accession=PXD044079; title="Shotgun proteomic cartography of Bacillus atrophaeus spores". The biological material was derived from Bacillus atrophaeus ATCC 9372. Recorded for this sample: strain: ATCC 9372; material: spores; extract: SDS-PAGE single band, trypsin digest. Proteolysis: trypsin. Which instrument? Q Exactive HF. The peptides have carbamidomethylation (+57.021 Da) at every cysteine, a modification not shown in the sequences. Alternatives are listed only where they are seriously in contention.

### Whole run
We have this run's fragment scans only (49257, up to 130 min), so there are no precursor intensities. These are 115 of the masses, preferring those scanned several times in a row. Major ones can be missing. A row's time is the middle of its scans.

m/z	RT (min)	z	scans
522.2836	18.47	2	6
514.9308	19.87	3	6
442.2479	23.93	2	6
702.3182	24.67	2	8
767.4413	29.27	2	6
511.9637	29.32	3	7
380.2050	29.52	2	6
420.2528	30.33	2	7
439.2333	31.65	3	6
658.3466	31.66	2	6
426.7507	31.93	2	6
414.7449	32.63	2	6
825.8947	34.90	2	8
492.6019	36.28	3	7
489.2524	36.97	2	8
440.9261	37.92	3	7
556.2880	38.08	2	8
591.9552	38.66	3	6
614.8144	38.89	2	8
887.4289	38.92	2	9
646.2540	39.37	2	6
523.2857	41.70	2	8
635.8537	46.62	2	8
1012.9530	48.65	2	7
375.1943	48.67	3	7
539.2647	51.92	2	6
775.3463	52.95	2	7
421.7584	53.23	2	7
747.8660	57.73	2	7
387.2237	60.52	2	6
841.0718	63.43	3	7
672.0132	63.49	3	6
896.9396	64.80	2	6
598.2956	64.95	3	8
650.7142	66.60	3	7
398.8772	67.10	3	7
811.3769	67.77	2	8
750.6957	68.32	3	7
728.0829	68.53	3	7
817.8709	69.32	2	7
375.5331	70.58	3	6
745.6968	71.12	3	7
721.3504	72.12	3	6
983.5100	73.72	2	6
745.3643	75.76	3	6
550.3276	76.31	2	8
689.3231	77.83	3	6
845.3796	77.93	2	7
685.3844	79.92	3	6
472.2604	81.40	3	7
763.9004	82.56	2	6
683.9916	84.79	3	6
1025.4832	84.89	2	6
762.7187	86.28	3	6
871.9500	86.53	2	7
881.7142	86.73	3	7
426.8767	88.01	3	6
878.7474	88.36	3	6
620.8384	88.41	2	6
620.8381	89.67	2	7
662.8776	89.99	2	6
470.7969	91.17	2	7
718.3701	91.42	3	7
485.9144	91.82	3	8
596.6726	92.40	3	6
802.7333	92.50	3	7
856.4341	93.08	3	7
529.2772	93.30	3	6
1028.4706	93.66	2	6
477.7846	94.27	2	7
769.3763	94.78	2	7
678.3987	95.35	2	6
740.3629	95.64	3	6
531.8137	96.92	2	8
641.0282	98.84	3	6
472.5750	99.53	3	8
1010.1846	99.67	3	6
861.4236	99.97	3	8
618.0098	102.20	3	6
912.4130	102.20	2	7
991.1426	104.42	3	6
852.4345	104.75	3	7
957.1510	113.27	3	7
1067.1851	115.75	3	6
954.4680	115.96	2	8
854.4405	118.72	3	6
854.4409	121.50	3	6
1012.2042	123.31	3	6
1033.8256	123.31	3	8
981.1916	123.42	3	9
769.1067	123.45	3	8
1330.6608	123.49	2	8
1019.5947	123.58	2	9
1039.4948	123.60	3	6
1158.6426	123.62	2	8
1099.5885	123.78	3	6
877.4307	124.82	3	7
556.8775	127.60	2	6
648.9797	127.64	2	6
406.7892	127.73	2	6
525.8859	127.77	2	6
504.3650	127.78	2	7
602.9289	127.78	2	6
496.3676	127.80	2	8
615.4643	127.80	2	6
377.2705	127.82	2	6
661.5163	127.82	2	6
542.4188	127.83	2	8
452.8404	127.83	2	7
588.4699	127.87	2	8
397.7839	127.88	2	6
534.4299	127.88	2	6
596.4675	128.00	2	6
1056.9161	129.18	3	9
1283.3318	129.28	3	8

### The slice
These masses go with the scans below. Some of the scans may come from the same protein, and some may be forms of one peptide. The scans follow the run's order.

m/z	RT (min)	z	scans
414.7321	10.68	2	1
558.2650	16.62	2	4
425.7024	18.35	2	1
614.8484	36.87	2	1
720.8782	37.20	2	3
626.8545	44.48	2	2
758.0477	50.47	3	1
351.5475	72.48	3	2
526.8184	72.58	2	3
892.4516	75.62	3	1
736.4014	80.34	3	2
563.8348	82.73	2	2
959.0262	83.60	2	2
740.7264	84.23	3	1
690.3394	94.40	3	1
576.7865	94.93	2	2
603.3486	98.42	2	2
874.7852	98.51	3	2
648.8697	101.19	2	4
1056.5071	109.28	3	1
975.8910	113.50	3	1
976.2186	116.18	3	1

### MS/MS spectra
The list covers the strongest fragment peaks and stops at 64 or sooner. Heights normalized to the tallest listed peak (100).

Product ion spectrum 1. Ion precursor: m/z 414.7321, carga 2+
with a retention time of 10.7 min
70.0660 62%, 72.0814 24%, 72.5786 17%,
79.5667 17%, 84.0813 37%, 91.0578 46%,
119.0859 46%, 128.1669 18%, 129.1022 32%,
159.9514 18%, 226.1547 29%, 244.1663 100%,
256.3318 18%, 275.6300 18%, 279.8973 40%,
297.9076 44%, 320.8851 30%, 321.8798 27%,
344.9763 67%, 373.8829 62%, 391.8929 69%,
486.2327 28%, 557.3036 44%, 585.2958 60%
ID: REEAVPK 0.90
Identified fragments: P immonium (70.0660), V immonium (72.0814), K-NH3 immonium (84.0813), y_1-H2O (129.1022), y_2-H2O (226.1547), y_2 (244.1663), b_4 (486.2327), a_5 (557.3036), b_5 (585.2958)

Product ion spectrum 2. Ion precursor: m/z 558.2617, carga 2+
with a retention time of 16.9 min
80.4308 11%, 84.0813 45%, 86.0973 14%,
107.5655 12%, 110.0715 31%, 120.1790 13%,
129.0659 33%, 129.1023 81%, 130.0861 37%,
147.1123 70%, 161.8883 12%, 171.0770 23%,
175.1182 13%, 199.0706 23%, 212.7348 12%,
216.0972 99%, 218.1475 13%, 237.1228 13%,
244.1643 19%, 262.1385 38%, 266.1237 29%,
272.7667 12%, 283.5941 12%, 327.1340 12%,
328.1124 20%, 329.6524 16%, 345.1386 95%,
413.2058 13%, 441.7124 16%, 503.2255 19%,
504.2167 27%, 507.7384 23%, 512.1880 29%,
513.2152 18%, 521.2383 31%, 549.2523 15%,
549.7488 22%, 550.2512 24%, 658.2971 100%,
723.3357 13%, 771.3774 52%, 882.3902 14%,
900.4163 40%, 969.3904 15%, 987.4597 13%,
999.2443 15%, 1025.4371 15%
ID: TNEIHQMDK 0.99
Identified fragments: K-NH3 immonium (84.0813), L/I immonium (86.0973), H immonium (110.0715), y_1-H2O (129.1023), y_1-NH3 (130.0861), y_1 (147.1123), b_2-NH3 (199.0706), b_2 (216.0972), y_2 (262.1385), internal HQ (266.1237), b_3-H2O (327.1340), b_3-NH3 (328.1124), y_5++ (329.6524), b_3 (345.1386), y_7-H2O++ (441.7124), y_4-H2O (503.2255), y_4-NH3 (504.2167), y_8++ (507.7384), internal HQMD (512.1880), y_4 (521.2383), p-H2O++ (549.2523), p-NH3++ (549.7488), p-NH3++ M+1 (550.2512), y_5 (658.2971), b_6 (723.3357), y_6 (771.3774), y_7 (900.4163), b_8 (969.3904)

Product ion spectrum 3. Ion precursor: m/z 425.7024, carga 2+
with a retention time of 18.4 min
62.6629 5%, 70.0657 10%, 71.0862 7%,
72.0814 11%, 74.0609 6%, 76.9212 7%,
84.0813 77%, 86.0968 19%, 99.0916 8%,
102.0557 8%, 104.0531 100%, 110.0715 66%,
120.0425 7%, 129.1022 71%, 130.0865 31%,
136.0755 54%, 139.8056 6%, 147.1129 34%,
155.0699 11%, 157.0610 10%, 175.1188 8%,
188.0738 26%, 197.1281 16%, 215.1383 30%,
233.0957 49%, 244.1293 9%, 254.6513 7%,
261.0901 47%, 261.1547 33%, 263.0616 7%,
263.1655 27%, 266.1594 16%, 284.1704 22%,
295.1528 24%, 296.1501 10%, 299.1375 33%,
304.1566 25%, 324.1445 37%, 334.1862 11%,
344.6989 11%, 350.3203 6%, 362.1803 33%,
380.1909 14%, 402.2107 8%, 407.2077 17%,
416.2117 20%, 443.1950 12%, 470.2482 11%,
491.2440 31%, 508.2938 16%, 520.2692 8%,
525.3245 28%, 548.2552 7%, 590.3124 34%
ID: MEVTENK 0.95
Identified fragments: V immonium (72.0814), T immonium (74.0609), K-NH3 immonium (84.0813), E immonium (102.0557), M immonium (104.0531), y_1-H2O (129.1022), y_1-NH3 (130.0865), y_1 (147.1129), a_2 (233.0957), y_2-NH3 (244.1293), b_2 (261.0901), y_2 (261.1547), b_4-H2O (443.1950), y_4 (491.2440), y_5 (590.3124)

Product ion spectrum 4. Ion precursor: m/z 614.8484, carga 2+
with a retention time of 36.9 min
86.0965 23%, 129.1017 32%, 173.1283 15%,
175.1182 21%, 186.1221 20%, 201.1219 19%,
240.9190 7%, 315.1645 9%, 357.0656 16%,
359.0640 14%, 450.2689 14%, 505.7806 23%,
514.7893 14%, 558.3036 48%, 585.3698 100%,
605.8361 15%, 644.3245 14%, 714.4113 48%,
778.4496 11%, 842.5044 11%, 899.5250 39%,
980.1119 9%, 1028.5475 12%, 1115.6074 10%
ID: LSEGKEPLTVR 0.99
Identified fragments: L/I immonium (86.0965), a_2 (173.1283), y_1 (175.1182), internal GK (186.1221), b_2 (201.1219), internal EGK (315.1645), y_8++ (450.2689), y_9-H2O++ (505.7806), y_9++ (514.7893), y_10++ (558.3036), y_5 (585.3698), p-H2O++ (605.8361), b_6 (644.3245), y_6 (714.4113), y_7 (842.5044), y_8 (899.5250), y_10 (1115.6074)

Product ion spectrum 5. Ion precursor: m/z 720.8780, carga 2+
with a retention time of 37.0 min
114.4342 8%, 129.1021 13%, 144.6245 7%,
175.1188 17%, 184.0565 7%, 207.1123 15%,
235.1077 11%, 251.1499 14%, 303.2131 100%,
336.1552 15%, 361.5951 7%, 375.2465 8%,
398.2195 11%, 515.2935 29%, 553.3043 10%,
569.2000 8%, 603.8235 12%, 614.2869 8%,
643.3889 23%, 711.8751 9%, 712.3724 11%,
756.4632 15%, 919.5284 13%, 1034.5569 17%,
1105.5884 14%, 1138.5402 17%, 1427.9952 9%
ID: AYTADYLKPDKR 0.99
Identified fragments: y_1 (175.1188), a_2 (207.1123), b_2 (235.1077), y_2 (303.2131), b_3 (336.1552), y_4 (515.2935), y_9++ (553.3043), y_10++ (603.8235), y_5 (643.3889), p-H2O++ (711.8751), p-NH3++ (712.3724), y_6 (756.4632), y_7 (919.5284), y_8 (1034.5569), y_9 (1105.5884), b_10 (1138.5402)

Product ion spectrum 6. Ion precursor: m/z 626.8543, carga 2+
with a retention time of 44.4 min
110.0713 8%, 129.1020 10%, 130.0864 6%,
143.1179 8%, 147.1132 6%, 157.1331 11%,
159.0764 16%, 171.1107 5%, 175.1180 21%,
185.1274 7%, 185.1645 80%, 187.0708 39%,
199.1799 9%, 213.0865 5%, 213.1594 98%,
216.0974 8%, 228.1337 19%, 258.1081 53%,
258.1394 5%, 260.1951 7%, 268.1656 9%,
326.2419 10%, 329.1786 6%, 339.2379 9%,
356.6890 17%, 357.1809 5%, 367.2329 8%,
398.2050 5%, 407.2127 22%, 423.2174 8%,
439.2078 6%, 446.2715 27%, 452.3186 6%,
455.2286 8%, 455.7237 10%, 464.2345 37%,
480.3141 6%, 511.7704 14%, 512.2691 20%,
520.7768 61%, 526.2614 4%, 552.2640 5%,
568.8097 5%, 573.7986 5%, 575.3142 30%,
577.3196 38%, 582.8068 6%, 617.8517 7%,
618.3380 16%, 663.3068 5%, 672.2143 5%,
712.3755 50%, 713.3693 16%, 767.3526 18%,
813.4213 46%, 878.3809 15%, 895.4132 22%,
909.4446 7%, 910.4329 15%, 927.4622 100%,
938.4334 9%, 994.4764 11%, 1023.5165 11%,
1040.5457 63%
ID: VLINTHESAIR 0.99
Identified fragments: H immonium (110.0713), internal AI-CO (157.1331), internal SA (159.0764), y_1 (175.1180), internal AI (185.1274), a_2 (185.1645), b_2 (213.1594), internal NT (216.0974), internal IN (228.1337), b_3 (326.2419), internal INT (329.1786), y_6++ (356.6890), y_7-H2O++ (398.2050), y_7++ (407.2127), y_4 (446.2715), y_8-H2O++ (455.2286), y_8-NH3++ (455.7237), y_8++ (464.2345), y_9-H2O++ (511.7704), y_9-NH3++ (512.2691), y_9++ (520.7768), y_10-NH3++ (568.8097), y_5 (575.3142), y_10++ (577.3196), p-H2O++ (617.8517), p-NH3++ (618.3380), y_6 (712.3755), y_7 (813.4213), y_8-H2O (909.4446), y_8-NH3 (910.4329), y_8 (927.4622), y_9-NH3 (1023.5165), y_9 (1040.5457)
Probably co-isolated: DAAVQSQEFEK, charge 2, m/z 626.30; its peaks: y_1 (147.1132), b_2 (187.0708), b_3 (258.1081), y_4 (552.2640), y_6 (767.3526), y_7 (895.4132), y_8 (994.4764)

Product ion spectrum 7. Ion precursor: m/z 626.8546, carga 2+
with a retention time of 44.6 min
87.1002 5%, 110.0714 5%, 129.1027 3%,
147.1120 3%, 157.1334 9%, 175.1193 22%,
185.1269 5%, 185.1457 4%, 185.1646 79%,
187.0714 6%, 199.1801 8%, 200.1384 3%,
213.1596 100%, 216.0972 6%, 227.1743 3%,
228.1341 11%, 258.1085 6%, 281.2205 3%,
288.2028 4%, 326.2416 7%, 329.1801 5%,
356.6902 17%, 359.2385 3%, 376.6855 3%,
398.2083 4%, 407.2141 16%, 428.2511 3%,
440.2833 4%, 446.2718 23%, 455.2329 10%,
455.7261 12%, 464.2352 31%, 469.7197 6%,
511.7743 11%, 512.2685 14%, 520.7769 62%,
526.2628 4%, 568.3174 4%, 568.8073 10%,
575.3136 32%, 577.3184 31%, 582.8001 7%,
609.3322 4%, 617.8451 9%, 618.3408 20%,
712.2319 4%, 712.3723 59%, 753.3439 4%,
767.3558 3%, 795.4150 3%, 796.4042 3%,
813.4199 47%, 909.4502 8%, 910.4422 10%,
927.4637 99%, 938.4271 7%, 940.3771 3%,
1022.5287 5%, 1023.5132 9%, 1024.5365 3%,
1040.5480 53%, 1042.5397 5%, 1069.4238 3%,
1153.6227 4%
Same precursor as scan 6 and at about the same time. Recurring here: scan 6's y_6++, y_7, y_7++, y_8, y_8++, y_9, y_9++ and y_10++.
ID: VLINTHESAIR 0.99
Identified fragments: H immonium (110.0714), internal AI-CO (157.1334), y_1 (175.1193), internal AI (185.1269), a_2 (185.1646), internal LI-CO (199.1801), internal IN-CO (200.1384), b_2 (213.1596), internal NT (216.0972), internal LI (227.1743), internal IN (228.1341), y_2 (288.2028), b_3 (326.2416), internal INT (329.1801), y_6++ (356.6902), y_3 (359.2385), y_7-H2O++ (398.2083), y_7++ (407.2141), b_4 (440.2833), y_4 (446.2718), y_8-H2O++ (455.2329), y_8-NH3++ (455.7261), y_8++ (464.2352), y_9-H2O++ (511.7743), y_9-NH3++ (512.2685), y_9++ (520.7769), y_10-H2O++ (568.3174), y_10-NH3++ (568.8073), y_5 (575.3136), y_10++ (577.3184), p-H2O++ (617.8451), p-NH3++ (618.3408), y_6 (712.3723), y_7-H2O (795.4150), y_7 (813.4199), y_8-H2O (909.4502), y_8-NH3 (910.4422), y_8 (927.4637), y_9-H2O (1022.5287), y_9-NH3 (1023.5132), y_9 (1040.5480), y_10 (1153.6227)

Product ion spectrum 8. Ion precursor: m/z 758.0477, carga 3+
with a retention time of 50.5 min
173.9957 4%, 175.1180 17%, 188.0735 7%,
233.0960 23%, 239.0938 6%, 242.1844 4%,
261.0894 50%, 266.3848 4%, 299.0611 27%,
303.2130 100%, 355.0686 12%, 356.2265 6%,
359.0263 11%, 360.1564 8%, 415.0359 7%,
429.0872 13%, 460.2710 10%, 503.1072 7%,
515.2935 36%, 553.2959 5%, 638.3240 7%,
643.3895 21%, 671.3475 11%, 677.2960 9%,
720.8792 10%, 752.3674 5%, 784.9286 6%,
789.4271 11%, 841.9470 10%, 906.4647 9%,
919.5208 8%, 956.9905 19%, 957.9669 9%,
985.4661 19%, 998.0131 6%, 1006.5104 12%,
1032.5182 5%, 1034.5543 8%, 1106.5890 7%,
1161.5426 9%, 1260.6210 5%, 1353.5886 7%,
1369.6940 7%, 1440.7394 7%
Relative to scan 5, the neutral mass is about 831.38 Da heavier. The peaks in common include that scan's y_1, y_2, y_4, y_5, y_7, y_8 and y_9++.
ID: MEVTENKAYTADYLKPDKR 0.99
Identified fragments: y_1 (175.1180), a_2 (233.0960), internal LK (242.1844), b_2 (261.0894), y_2 (303.2130), b_3 (360.1564), y_7++ (460.2710), y_4 (515.2935), y_9++ (553.2959), y_16+++ (638.3240), y_5 (643.3895), y_17+++ (671.3475), b_12++ (677.2960), y_12++ (720.8792), p-NH3+++ (752.3674), y_13++ (784.9286), y_14++ (841.9470), y_15++ (906.4647), y_7 (919.5208), y_16++ (956.9905), b_17++ (985.4661), y_17-NH3++ (998.0131), y_17++ (1006.5104), y_8 (1034.5543), b_12 (1353.5886), y_11 (1369.6940), y_12 (1440.7394)
Probably co-isolated: AGKVENEPGFEAIR, charge 2, m/z 758.89; its peaks: b_4 (356.2265), y_7 (789.4271), y_10 (1161.5426), y_11 (1260.6210)

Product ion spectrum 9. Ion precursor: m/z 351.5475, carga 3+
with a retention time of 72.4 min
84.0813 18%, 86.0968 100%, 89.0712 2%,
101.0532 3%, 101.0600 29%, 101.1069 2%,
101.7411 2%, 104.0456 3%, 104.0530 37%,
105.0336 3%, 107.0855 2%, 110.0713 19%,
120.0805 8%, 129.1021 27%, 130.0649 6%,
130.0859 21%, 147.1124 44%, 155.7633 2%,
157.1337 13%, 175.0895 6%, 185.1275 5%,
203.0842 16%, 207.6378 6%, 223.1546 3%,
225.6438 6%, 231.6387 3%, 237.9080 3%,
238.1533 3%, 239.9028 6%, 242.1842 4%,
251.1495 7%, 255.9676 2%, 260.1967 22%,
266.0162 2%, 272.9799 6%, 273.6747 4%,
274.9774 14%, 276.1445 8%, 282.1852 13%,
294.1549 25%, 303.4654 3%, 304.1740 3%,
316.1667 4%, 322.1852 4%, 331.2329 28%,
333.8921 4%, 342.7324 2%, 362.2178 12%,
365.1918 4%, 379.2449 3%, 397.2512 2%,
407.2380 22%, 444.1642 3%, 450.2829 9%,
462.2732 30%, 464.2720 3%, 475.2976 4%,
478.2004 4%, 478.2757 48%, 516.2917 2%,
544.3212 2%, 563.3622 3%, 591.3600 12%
ID: GVHLAIMAIK 0.99
Identified fragments: K-NH3 immonium (84.0813), L/I immonium (86.0968), K immonium (101.1069), M immonium (104.0530), H immonium (110.0713), a_2 (129.1021), y_1-NH3 (130.0859), y_1 (147.1124), internal LA-CO (157.1337), internal MA-CO (175.0895), internal LA (185.1275), internal MA (203.0842), internal HL-CO (223.1546), y_4++ (231.6387), y_2-H2O (242.1842), internal HL (251.1495), y_2 (260.1967), b_3-H2O (276.1445), b_3 (294.1549), internal AIM (316.1667), internal HLA (322.1852), y_3 (331.2329), a_4 (379.2449), b_4 (407.2380), a_5 (450.2829), y_4 (462.2732), b_5 (478.2757), a_6 (563.3622), b_6 (591.3600)

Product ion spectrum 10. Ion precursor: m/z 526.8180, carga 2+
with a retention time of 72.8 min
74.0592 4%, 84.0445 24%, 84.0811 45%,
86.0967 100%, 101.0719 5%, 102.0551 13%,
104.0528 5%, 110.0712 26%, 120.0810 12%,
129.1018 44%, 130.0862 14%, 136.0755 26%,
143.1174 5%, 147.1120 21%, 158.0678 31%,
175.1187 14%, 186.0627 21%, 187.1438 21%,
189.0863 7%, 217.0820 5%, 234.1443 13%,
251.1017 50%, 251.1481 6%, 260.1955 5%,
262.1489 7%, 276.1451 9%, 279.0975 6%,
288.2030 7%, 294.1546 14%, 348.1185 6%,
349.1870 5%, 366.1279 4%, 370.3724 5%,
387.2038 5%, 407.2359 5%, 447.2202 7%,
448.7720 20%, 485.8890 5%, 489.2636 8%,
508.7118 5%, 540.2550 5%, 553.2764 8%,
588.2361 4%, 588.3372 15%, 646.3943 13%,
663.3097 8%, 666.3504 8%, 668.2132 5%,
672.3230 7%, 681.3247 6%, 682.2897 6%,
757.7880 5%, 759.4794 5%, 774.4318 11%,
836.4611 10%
Same neutral mass as scan 9, at another charge and at about the same time. Recurring here: that scan's b_3, b_4, y_1 and y_2.
ID: GVHLAIMAIK 0.99
Identified fragments: K-NH3 immonium (84.0811), L/I immonium (86.0967), M immonium (104.0528), H immonium (110.0712), a_2 (129.1018), y_1-NH3 (130.0862), y_1 (147.1120), y_2 (260.1955), b_3-H2O (276.1451), b_3 (294.1546), internal AIMA (387.2038), b_4 (407.2359), y_8++ (448.7720), y_6 (646.3943), y_7 (759.4794)

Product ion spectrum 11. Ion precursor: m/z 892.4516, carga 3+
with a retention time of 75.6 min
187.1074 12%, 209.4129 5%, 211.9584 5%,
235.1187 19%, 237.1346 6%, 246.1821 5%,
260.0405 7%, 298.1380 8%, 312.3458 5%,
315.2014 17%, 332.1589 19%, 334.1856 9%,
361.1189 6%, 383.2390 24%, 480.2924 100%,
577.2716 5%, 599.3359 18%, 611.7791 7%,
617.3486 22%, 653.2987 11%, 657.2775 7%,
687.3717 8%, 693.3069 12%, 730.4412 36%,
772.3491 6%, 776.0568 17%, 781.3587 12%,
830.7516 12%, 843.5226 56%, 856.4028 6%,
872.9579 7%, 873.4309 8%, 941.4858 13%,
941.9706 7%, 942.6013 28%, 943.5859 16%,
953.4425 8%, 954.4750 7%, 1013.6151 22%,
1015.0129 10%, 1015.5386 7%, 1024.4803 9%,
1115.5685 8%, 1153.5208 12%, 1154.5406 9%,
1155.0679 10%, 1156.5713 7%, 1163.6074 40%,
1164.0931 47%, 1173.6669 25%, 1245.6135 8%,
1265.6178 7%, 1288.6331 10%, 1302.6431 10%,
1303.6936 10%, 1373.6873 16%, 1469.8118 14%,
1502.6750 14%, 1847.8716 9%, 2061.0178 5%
ID: VSYPAEFHAQTAAECAVILHPHVK 0.99
Identified fragments: b_2 (187.1074), internal HP (235.1187), internal HV (237.1346), y_2 (246.1821), internal PAE (298.1380), b_3-H2O (332.1589), internal PHV (334.1856), internal AEC (361.1189), y_3 (383.2390), y_4 (480.2924), y_5 (617.3486), internal PAEFHA (653.2987), y_12++ (687.3717), y_6 (730.4412), y_21+++ (776.0568), y_7 (843.5226), y_16++ (872.9579), y_17++ (941.4858), y_8 (942.6013), y_9 (1013.6151), y_18++ (1015.0129), y_21-NH3++ (1155.0679), y_21++ (1163.6074), y_10 (1173.6669), y_23++ (1288.6331), b_14 (1502.6750)

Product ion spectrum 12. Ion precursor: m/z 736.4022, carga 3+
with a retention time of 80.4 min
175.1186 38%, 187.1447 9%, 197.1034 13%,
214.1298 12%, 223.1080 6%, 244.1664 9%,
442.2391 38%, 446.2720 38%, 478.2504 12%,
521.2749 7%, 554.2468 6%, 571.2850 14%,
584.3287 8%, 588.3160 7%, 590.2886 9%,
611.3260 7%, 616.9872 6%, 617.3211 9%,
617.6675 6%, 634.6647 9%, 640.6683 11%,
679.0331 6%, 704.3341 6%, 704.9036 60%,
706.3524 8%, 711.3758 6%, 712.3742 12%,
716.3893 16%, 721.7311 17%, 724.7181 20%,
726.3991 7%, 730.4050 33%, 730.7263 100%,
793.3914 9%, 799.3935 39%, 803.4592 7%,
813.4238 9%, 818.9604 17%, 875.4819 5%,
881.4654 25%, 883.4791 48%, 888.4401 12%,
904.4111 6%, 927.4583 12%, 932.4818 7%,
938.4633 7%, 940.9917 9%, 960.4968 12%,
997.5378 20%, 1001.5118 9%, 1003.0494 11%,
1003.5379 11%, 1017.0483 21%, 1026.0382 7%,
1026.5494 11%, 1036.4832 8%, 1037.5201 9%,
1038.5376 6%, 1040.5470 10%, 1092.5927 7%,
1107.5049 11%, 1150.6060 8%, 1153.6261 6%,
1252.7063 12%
Relative to scan 7, this peptide measures about 954.49 Da heavier. The peaks in common include scan 7's y_1, y_4, y_6, y_7, y_8, y_9 and y_10.
ID: GRLDEIDRVLINTHESAIR 0.99
Identified fragments: y_1 (175.1186), b_2-NH3 (197.1034), b_2 (214.1298), b_4 (442.2391), y_4 (446.2720), b_8++ (478.2504), b_5 (571.2850), b_10++ (584.3287), y_12++ (704.9036), y_6 (712.3742), p-H2O+++ (730.4050), p-NH3+++ (730.7263), b_7 (799.3935), y_7 (813.4238), y_14++ (818.9604), b_15++ (881.4654), y_15++ (883.4791), y_8 (927.4583), y_16-NH3++ (932.4818), b_8-NH3 (938.4633), y_16++ (940.9917), b_17++ (960.4968), y_17++ (997.5378), b_18++ (1017.0483), y_9 (1040.5470), y_10 (1153.6261), y_11 (1252.7063)

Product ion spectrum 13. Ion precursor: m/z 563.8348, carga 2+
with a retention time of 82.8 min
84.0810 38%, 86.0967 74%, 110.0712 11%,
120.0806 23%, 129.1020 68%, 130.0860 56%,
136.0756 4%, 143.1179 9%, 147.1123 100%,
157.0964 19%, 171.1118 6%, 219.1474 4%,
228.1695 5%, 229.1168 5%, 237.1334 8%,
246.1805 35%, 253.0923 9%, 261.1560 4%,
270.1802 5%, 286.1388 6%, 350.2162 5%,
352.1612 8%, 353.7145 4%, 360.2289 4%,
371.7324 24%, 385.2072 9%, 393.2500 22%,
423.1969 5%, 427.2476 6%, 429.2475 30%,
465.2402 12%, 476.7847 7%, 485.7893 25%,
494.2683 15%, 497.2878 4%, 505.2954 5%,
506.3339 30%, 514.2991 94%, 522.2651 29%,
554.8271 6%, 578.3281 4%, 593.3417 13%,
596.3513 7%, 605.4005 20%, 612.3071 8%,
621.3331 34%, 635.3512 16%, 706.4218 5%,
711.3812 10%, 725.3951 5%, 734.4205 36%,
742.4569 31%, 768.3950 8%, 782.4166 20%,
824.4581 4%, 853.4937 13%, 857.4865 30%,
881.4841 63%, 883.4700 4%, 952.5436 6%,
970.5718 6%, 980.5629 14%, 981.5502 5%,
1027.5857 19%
ID: VGLDHVLFVK 0.99
Identified fragments: K-NH3 immonium (84.0810), L/I immonium (86.0967), H immonium (110.0712), F immonium (120.0806), a_2 (129.1020), y_1-NH3 (130.0860), internal GL-CO (143.1179), y_1 (147.1123), b_2 (157.0964), internal GL (171.1118), y_2-H2O (228.1695), internal LD (229.1168), internal HV (237.1334), y_2 (246.1805), internal DH (253.0923), b_3 (270.1802), internal GLD (286.1388), internal HVL (350.2162), internal DHV (352.1612), internal VLF (360.2289), y_6++ (371.7324), b_4 (385.2072), y_3 (393.2500), internal GLDH (423.1969), y_7++ (429.2475), y_8-H2O++ (476.7847), y_8++ (485.7893), a_5 (494.2683), internal HVLF (497.2878), y_9-H2O++ (505.2954), y_4 (506.3339), y_9++ (514.2991), b_5 (522.2651), p-H2O++ (554.8271), a_6 (593.3417), y_5 (605.4005), b_6 (621.3331), a_7 (706.4218), b_7 (734.4205), y_6 (742.4569), a_8 (853.4937), y_7 (857.4865), b_8 (881.4841), y_8 (970.5718), b_9 (980.5629), y_9 (1027.5857)

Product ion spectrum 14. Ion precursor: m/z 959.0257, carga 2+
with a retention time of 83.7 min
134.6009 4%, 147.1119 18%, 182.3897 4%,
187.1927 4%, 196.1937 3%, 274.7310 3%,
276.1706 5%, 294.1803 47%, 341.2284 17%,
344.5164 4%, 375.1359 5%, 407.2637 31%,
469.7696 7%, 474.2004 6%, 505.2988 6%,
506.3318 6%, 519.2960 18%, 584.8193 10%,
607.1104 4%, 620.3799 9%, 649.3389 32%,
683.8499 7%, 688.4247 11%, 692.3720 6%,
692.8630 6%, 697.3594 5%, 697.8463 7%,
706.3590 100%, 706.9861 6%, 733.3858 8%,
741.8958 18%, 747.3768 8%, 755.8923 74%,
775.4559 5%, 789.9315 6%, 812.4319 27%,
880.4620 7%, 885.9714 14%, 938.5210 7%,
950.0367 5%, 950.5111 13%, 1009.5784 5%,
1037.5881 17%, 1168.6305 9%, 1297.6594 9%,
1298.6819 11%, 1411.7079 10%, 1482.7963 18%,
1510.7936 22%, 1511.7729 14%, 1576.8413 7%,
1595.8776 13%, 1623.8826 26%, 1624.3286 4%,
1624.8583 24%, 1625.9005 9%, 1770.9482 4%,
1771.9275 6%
ID: LARPLHSYVMENVLFK 0.99
Identified fragments: y_1 (147.1119), y_2-H2O (276.1706), y_2 (294.1803), b_3 (341.2284), internal MEN (375.1359), y_3 (407.2637), b_8++ (469.7696), internal VMEN (474.2004), y_4 (506.3318), b_9++ (519.2960), b_10++ (584.8193), y_5 (620.3799), b_11++ (649.3389), y_11++ (683.8499), b_6 (688.4247), b_12-H2O++ (697.3594), b_12-NH3++ (697.8463), b_12++ (706.3590), b_13-NH3++ (747.3768), b_13++ (755.8923), b_7 (775.4559), b_14++ (812.4319), y_7 (880.4620), b_15++ (885.9714), b_8 (938.5210), p-H2O++ (950.0367), p-NH3++ (950.5111), b_9 (1037.5881), b_10 (1168.6305), b_11 (1297.6594), b_12 (1411.7079), a_13 (1482.7963), b_13 (1510.7936), y_13 (1576.8413), a_14 (1595.8776), b_14 (1623.8826), b_15 (1770.9482)

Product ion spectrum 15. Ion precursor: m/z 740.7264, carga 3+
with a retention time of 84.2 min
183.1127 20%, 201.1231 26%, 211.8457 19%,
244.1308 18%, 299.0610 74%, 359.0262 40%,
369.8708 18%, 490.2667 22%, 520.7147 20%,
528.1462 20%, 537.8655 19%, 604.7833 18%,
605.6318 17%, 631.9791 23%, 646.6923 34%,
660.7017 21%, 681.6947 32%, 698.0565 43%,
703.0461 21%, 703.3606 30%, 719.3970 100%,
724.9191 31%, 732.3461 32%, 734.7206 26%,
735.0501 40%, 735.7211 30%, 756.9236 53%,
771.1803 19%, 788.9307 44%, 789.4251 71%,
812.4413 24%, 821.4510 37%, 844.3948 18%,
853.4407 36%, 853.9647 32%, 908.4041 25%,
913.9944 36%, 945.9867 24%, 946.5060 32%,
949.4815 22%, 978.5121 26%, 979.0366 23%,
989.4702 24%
ID: LSEGKEPLTVRDVLEM[+15.9949]M[+15.9949]IK 0.60
Identified fragments: b_2-H2O (183.1127), b_2 (201.1231), y_4-CH4SO (490.2667), p-CH4SO+++ (719.3970), p-H2O+++ (734.7206), p-NH3+++ (735.0501), y_13-CH4SO++ (756.9236), y_13++ (788.9307), y_13++ M+1 (789.4251), y_14-CH4SO++ (821.4510), y_14++ (853.4407), y_16++ (945.9867)

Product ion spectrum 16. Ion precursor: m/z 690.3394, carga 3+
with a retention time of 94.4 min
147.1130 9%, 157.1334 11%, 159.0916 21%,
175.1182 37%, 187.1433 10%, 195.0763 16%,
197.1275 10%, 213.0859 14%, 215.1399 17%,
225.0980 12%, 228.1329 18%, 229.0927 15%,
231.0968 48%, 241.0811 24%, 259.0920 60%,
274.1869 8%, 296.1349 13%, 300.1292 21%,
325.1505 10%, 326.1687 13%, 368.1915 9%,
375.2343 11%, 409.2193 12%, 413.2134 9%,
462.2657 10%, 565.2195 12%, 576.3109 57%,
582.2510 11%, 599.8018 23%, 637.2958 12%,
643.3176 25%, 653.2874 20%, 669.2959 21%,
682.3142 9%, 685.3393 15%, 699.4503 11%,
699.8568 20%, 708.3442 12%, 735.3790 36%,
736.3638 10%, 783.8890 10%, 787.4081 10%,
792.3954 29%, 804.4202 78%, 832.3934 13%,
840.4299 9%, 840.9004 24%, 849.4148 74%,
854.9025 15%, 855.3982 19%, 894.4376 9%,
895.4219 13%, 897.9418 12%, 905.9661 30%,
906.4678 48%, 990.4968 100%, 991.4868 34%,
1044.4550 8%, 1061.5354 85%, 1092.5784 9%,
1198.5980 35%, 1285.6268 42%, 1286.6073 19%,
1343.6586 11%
ID: EEINNALSHAWIDNSSLR 0.99
Identified fragments: W immonium (159.0916), y_1 (175.1182), internal SH (225.0980), internal IN (228.1329), internal NN (229.0927), a_2 (231.0968), b_2-H2O (241.0811), b_2 (259.0920), internal SHA (296.1349), internal NNA (300.1292), y_3 (375.2343), internal ALSH (409.2193), internal INNA (413.2134), y_4 (462.2657), y_5 (576.3109), b_5-H2O (582.2510), y_10++ (599.8018), y_11++ (643.3176), b_6-H2O (653.2874), y_12++ (699.8568), y_13++ (735.3790), y_14-NH3++ (783.8890), y_14++ (792.3954), y_7 (804.4202), y_15-NH3++ (840.9004), y_15++ (849.4148), y_16++ (905.9661), y_16++ M+1 (906.4678), y_8 (990.4968), y_9 (1061.5354), y_10 (1198.5980), y_11 (1285.6268)

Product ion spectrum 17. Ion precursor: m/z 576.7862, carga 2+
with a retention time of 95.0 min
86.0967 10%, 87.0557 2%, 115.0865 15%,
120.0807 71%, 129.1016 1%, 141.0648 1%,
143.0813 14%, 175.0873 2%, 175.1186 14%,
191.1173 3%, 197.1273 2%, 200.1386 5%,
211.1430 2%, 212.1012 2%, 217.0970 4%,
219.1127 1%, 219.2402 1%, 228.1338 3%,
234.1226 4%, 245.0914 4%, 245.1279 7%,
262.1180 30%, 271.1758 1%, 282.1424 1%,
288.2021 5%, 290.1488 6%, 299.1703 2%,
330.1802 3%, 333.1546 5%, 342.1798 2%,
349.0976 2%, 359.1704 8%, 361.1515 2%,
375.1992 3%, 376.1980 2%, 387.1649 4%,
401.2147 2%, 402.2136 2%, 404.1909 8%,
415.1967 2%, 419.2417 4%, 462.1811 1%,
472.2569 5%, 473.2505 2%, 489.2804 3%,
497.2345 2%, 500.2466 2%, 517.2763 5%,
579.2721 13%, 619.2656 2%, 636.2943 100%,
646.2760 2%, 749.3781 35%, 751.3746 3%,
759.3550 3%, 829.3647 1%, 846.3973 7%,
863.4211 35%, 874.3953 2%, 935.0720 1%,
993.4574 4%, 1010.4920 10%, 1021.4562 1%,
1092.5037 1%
ID: AAFNIGCMIR 0.99
Identified fragments: L/I immonium (86.0967), N immonium (87.0557), a_2 (115.0865), F immonium (120.0807), b_2 (143.0813), y_1 (175.1186), internal AF-CO (191.1173), internal NI-CO (200.1386), internal AF (219.1127), internal NI (228.1338), internal FN-CO (234.1226), internal FN (262.1180), y_2-NH3 (271.1758), y_2 (288.2021), b_3 (290.1488), internal AFN (333.1546), internal GCM (349.0976), internal FNI (375.1992), a_4 (376.1980), b_4-NH3 (387.1649), y_3-NH3 (402.2136), b_4 (404.1909), y_3 (419.2417), internal IGCM (462.1811), a_5 (489.2804), y_8-NH3++ (497.2345), b_5-NH3 (500.2466), b_5 (517.2763), y_4 (579.2721), y_5-NH3 (619.2656), y_5 (636.2943), y_6 (749.3781), y_7-NH3 (846.3973), y_7 (863.4211), y_8-NH3 (993.4574), y_8 (1010.4920)

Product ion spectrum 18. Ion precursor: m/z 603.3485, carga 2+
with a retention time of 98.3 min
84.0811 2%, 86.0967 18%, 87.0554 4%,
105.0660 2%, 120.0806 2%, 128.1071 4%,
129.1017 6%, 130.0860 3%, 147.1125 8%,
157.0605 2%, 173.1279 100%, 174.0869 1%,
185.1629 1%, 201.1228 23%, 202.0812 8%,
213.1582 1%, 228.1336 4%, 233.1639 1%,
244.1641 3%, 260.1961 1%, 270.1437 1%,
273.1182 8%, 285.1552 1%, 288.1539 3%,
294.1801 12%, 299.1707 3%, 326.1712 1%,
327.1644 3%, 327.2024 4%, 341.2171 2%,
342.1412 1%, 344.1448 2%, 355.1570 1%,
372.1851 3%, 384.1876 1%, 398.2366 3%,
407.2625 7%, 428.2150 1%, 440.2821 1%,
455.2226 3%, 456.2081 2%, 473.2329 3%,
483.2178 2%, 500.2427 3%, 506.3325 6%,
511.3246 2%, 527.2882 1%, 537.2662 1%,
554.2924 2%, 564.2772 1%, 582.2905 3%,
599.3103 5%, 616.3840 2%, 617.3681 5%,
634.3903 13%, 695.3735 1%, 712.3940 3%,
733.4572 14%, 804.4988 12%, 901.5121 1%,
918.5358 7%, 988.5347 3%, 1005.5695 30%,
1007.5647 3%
ID: SISNAVQVIFK 0.99
Identified fragments: K-NH3 immonium (84.0811), L/I immonium (86.0967), N immonium (87.0554), F immonium (120.0806), y_1-H2O (129.1017), y_1-NH3 (130.0860), y_1 (147.1125), a_2 (173.1279), internal SN-CO (174.0869), internal VI-CO (185.1629), b_2 (201.1228), internal SN (202.0812), internal VI (213.1582), internal VQ (228.1336), b_3-H2O (270.1437), internal SNA (273.1182), internal NAV (285.1552), b_3 (288.1539), y_2 (294.1801), internal AVQ (299.1707), internal VQV (327.2024), internal QVI (341.2171), internal SNAV (372.1851), b_4-H2O (384.1876), internal AVQV (398.2366), y_3 (407.2625), internal VQVI (440.2821), b_5-H2O (455.2226), b_5-NH3 (456.2081), b_5 (473.2329), y_4 (506.3325), b_6-H2O (554.2924), y_5-NH3 (617.3681), y_5 (634.3903), y_6 (733.4572), y_7 (804.4988), y_8-NH3 (901.5121), y_8 (918.5358), y_9-NH3 (988.5347), y_9 (1005.5695)

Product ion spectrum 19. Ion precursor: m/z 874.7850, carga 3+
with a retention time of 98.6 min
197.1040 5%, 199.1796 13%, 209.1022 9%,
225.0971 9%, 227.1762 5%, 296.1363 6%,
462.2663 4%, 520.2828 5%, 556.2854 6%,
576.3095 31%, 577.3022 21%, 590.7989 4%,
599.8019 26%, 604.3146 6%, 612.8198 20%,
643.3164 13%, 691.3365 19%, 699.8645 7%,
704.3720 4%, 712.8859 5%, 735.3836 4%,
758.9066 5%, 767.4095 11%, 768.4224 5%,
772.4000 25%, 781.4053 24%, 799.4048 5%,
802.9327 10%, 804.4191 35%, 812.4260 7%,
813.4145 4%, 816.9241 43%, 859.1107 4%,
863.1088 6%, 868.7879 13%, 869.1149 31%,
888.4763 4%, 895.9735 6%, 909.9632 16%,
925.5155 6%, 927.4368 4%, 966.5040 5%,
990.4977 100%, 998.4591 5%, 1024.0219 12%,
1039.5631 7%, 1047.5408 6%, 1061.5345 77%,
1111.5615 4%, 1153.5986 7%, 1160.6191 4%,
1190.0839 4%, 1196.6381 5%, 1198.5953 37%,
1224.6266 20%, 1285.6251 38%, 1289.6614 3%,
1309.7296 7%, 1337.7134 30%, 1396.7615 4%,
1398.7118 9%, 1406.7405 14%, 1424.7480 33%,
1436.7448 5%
Against scan 16, the neutral mass is about 553.34 Da heavier. Recurring here: scan 16's y_8, y_9, y_10, y_10++, y_11, y_11++, y_12++ and y_13++. Moved by the same mass: that scan's b_2 to 812.4260 (b_8 here).
ID: LLGGGREEINNALSHAWIDNSSLR 0.99
Identified fragments: internal SH-CO (197.1040), a_2 (199.1796), internal HA (209.1022), internal SH (225.0971), b_2 (227.1762), internal SHA (296.1363), y_4 (462.2663), b_10++ (520.2828), y_5 (576.3095), b_11++ (577.3022), y_10-H2O++ (590.7989), y_10++ (599.8019), b_12-NH3++ (604.3146), b_12++ (612.8198), y_11++ (643.3164), y_6 (691.3365), y_12++ (699.8645), b_14-NH3++ (704.3720), b_14++ (712.8859), y_13++ (735.3836), b_15-H2O++ (772.4000), b_15++ (781.4053), y_7 (804.4191), b_8 (812.4260), b_16++ (816.9241), p-H2O+++ (868.7879), p-NH3+++ (869.1149), b_17++ (909.9632), b_9 (925.5155), b_18++ (966.5040), y_8 (990.4977), b_19++ (1024.0219), b_10 (1039.5631), y_9 (1061.5345), b_11 (1153.5986), y_22-NH3++ (1190.0839), a_12 (1196.6381), y_10 (1198.5953), b_12 (1224.6266), y_11 (1285.6251), a_13 (1309.7296), b_13 (1337.7134), a_14 (1396.7615), y_12 (1398.7118), b_14-H2O (1406.7405), b_14 (1424.7480)

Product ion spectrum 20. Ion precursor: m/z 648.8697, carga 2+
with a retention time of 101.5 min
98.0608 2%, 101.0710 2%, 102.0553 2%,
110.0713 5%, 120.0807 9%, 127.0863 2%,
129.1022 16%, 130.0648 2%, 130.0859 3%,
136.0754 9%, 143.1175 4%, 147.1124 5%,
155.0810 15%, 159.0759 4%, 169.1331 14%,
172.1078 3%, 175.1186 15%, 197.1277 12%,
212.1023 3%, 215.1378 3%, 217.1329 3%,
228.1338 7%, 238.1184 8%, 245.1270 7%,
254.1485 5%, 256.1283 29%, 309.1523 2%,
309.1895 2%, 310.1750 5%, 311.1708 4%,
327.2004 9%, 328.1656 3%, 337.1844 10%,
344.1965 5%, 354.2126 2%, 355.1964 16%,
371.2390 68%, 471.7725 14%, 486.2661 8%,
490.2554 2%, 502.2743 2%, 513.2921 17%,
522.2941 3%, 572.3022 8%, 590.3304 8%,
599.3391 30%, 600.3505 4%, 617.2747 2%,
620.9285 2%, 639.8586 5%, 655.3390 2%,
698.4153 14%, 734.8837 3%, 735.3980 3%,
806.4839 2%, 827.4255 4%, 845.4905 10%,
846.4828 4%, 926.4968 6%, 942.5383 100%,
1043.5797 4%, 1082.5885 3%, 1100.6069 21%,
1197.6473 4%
ID: VPGTPFVLDPVR 0.99
Identified fragments: F immonium (120.0807), internal PG-CO (127.0863), internal PG (155.0810), internal GT (159.0759), a_2 (169.1331), y_1 (175.1186), b_2 (197.1277), internal PF-CO (217.1329), internal PGT-H2O (238.1184), internal PF (245.1270), b_3 (254.1485), internal PGT (256.1283), a_4 (327.2004), b_4-H2O (337.1844), internal PFV (344.1965), y_3-NH3 (354.2126), b_4 (355.1964), y_3 (371.2390), y_8++ (471.7725), y_4 (486.2661), y_9-H2O++ (513.2921), y_9++ (522.2941), internal PFVLD (572.3022), y_11-H2O++ (590.3304), y_11++ (599.3391), p-H2O++ (639.8586), y_6 (698.4153), y_7 (845.4905), b_9 (926.4968), y_8 (942.5383), y_9 (1043.5797), y_10-H2O (1082.5885), y_10 (1100.6069)

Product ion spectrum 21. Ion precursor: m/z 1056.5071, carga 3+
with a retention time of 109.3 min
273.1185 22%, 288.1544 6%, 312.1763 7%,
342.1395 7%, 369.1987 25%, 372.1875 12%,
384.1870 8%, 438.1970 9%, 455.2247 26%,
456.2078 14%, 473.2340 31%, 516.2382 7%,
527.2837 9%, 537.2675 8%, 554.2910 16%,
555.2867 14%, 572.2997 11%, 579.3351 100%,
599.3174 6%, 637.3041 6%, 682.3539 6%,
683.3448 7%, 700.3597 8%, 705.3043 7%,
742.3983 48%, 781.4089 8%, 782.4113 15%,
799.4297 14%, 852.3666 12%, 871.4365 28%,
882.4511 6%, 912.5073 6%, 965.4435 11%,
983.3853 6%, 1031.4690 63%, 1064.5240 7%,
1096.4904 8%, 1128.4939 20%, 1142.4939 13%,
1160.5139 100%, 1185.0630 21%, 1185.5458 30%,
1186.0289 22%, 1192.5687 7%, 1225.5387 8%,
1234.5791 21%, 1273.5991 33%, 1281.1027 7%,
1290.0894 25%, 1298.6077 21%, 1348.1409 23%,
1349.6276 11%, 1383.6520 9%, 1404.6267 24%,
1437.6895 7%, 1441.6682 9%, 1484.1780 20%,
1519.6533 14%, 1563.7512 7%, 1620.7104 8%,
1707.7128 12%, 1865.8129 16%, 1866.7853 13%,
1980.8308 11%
ID: SISNAVQVIFKDGTSTDMIECEYPLGHR 0.99
Identified fragments: internal SNA (273.1185), b_3 (288.1544), y_2 (312.1763), y_3 (369.1987), internal SNAV (372.1875), b_4-H2O (384.1870), b_5-H2O (455.2247), b_5-NH3 (456.2078), b_5 (473.2340), y_8++ (516.2382), b_6-H2O (554.2910), b_6 (572.2997), y_5 (579.3351), y_10++ (637.3041), b_7-H2O (682.3539), b_7 (700.3597), y_6 (742.3983), b_8-H2O (781.4089), b_8-NH3 (782.4113), b_8 (799.4297), y_7 (871.4365), b_17++ (882.4511), b_9 (912.5073), y_8 (1031.4690), y_19++ (1128.4939), y_9-H2O (1142.4939), y_9 (1160.5139), y_21++ (1234.5791), y_10 (1273.5991), y_22-NH3++ (1290.0894), y_22++ (1298.6077), y_23++ (1348.1409), y_24++ (1383.6520), y_11 (1404.6267), y_26++ (1484.1780), y_12 (1519.6533), y_13 (1620.7104), y_16 (1865.8129), y_17 (1980.8308)

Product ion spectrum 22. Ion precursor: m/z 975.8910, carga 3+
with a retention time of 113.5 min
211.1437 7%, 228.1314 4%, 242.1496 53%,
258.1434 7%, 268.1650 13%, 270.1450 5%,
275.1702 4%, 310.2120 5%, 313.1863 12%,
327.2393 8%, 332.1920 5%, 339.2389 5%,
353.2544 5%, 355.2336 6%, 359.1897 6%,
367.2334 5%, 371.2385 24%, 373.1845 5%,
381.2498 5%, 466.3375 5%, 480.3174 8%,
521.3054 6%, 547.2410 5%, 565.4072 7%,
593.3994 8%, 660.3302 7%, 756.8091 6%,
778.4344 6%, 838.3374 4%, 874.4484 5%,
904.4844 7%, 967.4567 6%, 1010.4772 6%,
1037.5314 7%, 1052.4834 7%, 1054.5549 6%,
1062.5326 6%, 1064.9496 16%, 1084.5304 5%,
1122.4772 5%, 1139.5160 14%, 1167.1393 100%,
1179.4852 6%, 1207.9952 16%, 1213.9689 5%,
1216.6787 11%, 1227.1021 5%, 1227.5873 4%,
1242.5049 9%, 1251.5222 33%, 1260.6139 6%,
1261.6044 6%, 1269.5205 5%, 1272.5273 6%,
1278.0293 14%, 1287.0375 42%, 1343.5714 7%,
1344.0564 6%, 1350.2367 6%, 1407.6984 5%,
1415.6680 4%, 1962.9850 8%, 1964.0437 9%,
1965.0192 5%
ID: LLGPIVPETVVPNGSRVPGTPFVLDPVR 0.60
Identified fragments: internal LGP (268.1650), internal PIV (310.2120), a_4 (353.2544), internal GPIV (367.2334), y_3 (371.2385), b_4 (381.2498), a_6 (565.4072), b_6 (593.3994), y_17++ (904.4844), y_22++ (1167.1393), y_23++ (1216.6787), y_26++ (1350.2367)

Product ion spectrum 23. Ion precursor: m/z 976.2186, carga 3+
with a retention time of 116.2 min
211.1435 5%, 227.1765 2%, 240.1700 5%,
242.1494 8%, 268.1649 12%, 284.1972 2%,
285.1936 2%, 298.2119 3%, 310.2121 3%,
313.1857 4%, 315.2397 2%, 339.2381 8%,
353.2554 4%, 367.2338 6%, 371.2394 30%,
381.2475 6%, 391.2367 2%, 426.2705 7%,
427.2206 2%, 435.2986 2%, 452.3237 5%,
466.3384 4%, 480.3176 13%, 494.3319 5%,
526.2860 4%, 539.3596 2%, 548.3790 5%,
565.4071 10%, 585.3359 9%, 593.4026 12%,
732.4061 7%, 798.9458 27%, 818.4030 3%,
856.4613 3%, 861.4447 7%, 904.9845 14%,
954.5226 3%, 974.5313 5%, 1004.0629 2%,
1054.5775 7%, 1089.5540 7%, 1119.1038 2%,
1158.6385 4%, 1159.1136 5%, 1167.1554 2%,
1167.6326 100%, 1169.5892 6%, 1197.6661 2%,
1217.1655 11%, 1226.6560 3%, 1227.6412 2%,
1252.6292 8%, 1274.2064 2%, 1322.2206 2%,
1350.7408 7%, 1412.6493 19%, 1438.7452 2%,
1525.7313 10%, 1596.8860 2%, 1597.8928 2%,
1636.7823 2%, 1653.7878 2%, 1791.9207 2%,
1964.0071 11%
ID: LLGPIVPETVVPN[+0.9840]GSRVPGTPFVLDPVR 0.98
Identified fragments: internal PI (211.1435), b_2 (227.1765), internal LGP (268.1649), b_3 (284.1972), internal PIV (310.2121), a_4 (353.2554), internal GPIV (367.2338), y_3 (371.2394), b_4 (381.2475), internal VPET (427.2206), a_5 (466.3384), b_5 (494.3319), internal PETVV (526.2860), a_6 (565.4071), b_6 (593.4026), y_15++ (798.9458), y_16++ (856.4613), y_17++ (904.9845), y_18++ (954.5226), y_19++ (1004.0629), y_20++ (1054.5775), y_21++ (1119.1038), y_22-H2O++ (1158.6385), y_22-NH3++ (1159.1136), y_22++ (1167.6326), y_11 (1197.6661), y_23++ (1217.1655), y_25++ (1322.2206), y_26++ (1350.7408), y_15 (1596.8860), y_15 M+1 (1597.8928), y_17-NH3 (1791.9207)

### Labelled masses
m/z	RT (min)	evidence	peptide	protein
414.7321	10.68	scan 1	REEAVPK	prpD
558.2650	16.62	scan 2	TNEIHQMDK	prpD
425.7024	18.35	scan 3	MEVTENK	prpD
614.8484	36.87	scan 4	LSEGKEPLTVR	prpD
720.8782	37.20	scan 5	AYTADYLKPDKR	prpD
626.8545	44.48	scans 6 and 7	VLINTHESAIR	prpD
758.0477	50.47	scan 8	MEVTENKAYTADYLKPDKR	prpD
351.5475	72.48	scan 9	GVHLAIMAIK	prpD
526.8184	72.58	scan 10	GVHLAIMAIK	prpD
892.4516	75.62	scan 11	VSYPAEFHAQTAAECAVILHPHVK	prpD
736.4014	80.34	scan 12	GRLDEIDRVLINTHESAIR	prpD
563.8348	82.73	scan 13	VGLDHVLFVK	prpD
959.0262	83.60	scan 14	LARPLHSYVMENVLFK	prpD
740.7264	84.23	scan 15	LSEGKEPLTVRDVLEM[+15.9949]M[+15.9949]IK (uncertain)	prpD, if the peptide is right
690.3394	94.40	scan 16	EEINNALSHAWIDNSSLR	prpD
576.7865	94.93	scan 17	AAFNIGCMIR	prpD
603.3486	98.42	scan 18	SISNAVQVIFK	prpD
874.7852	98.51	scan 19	LLGGGREEINNALSHAWIDNSSLR	prpD
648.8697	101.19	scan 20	VPGTPFVLDPVR	prpD
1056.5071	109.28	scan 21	SISNAVQVIFKDGTSTDMIECEYPLGHR	prpD
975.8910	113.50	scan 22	LLGPIVPETVVPNGSRVPGTPFVLDPVR (uncertain)	prpD, if the peptide is right
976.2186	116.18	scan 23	LLGPIVPETVVPN[+0.9840]GSRVPGTPFVLDPVR	prpD

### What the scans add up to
- Scans 1, 2, 3, 4, 5, 6, 7, 8, 9, 10, 11, 12, 13, 14, 16, 17, 18, 19, 20, 21 and 23: 19 peptides of 2-methylcitrate dehydratase (prpD, A0ABM5LYS3). These scans cover residues 4-12, 58-95, 130-140, 165-174, 184-207, 230-239, 267-325, 378-424 and 427-433 of its 477 residues. Scans 15 and 22 may belong here too.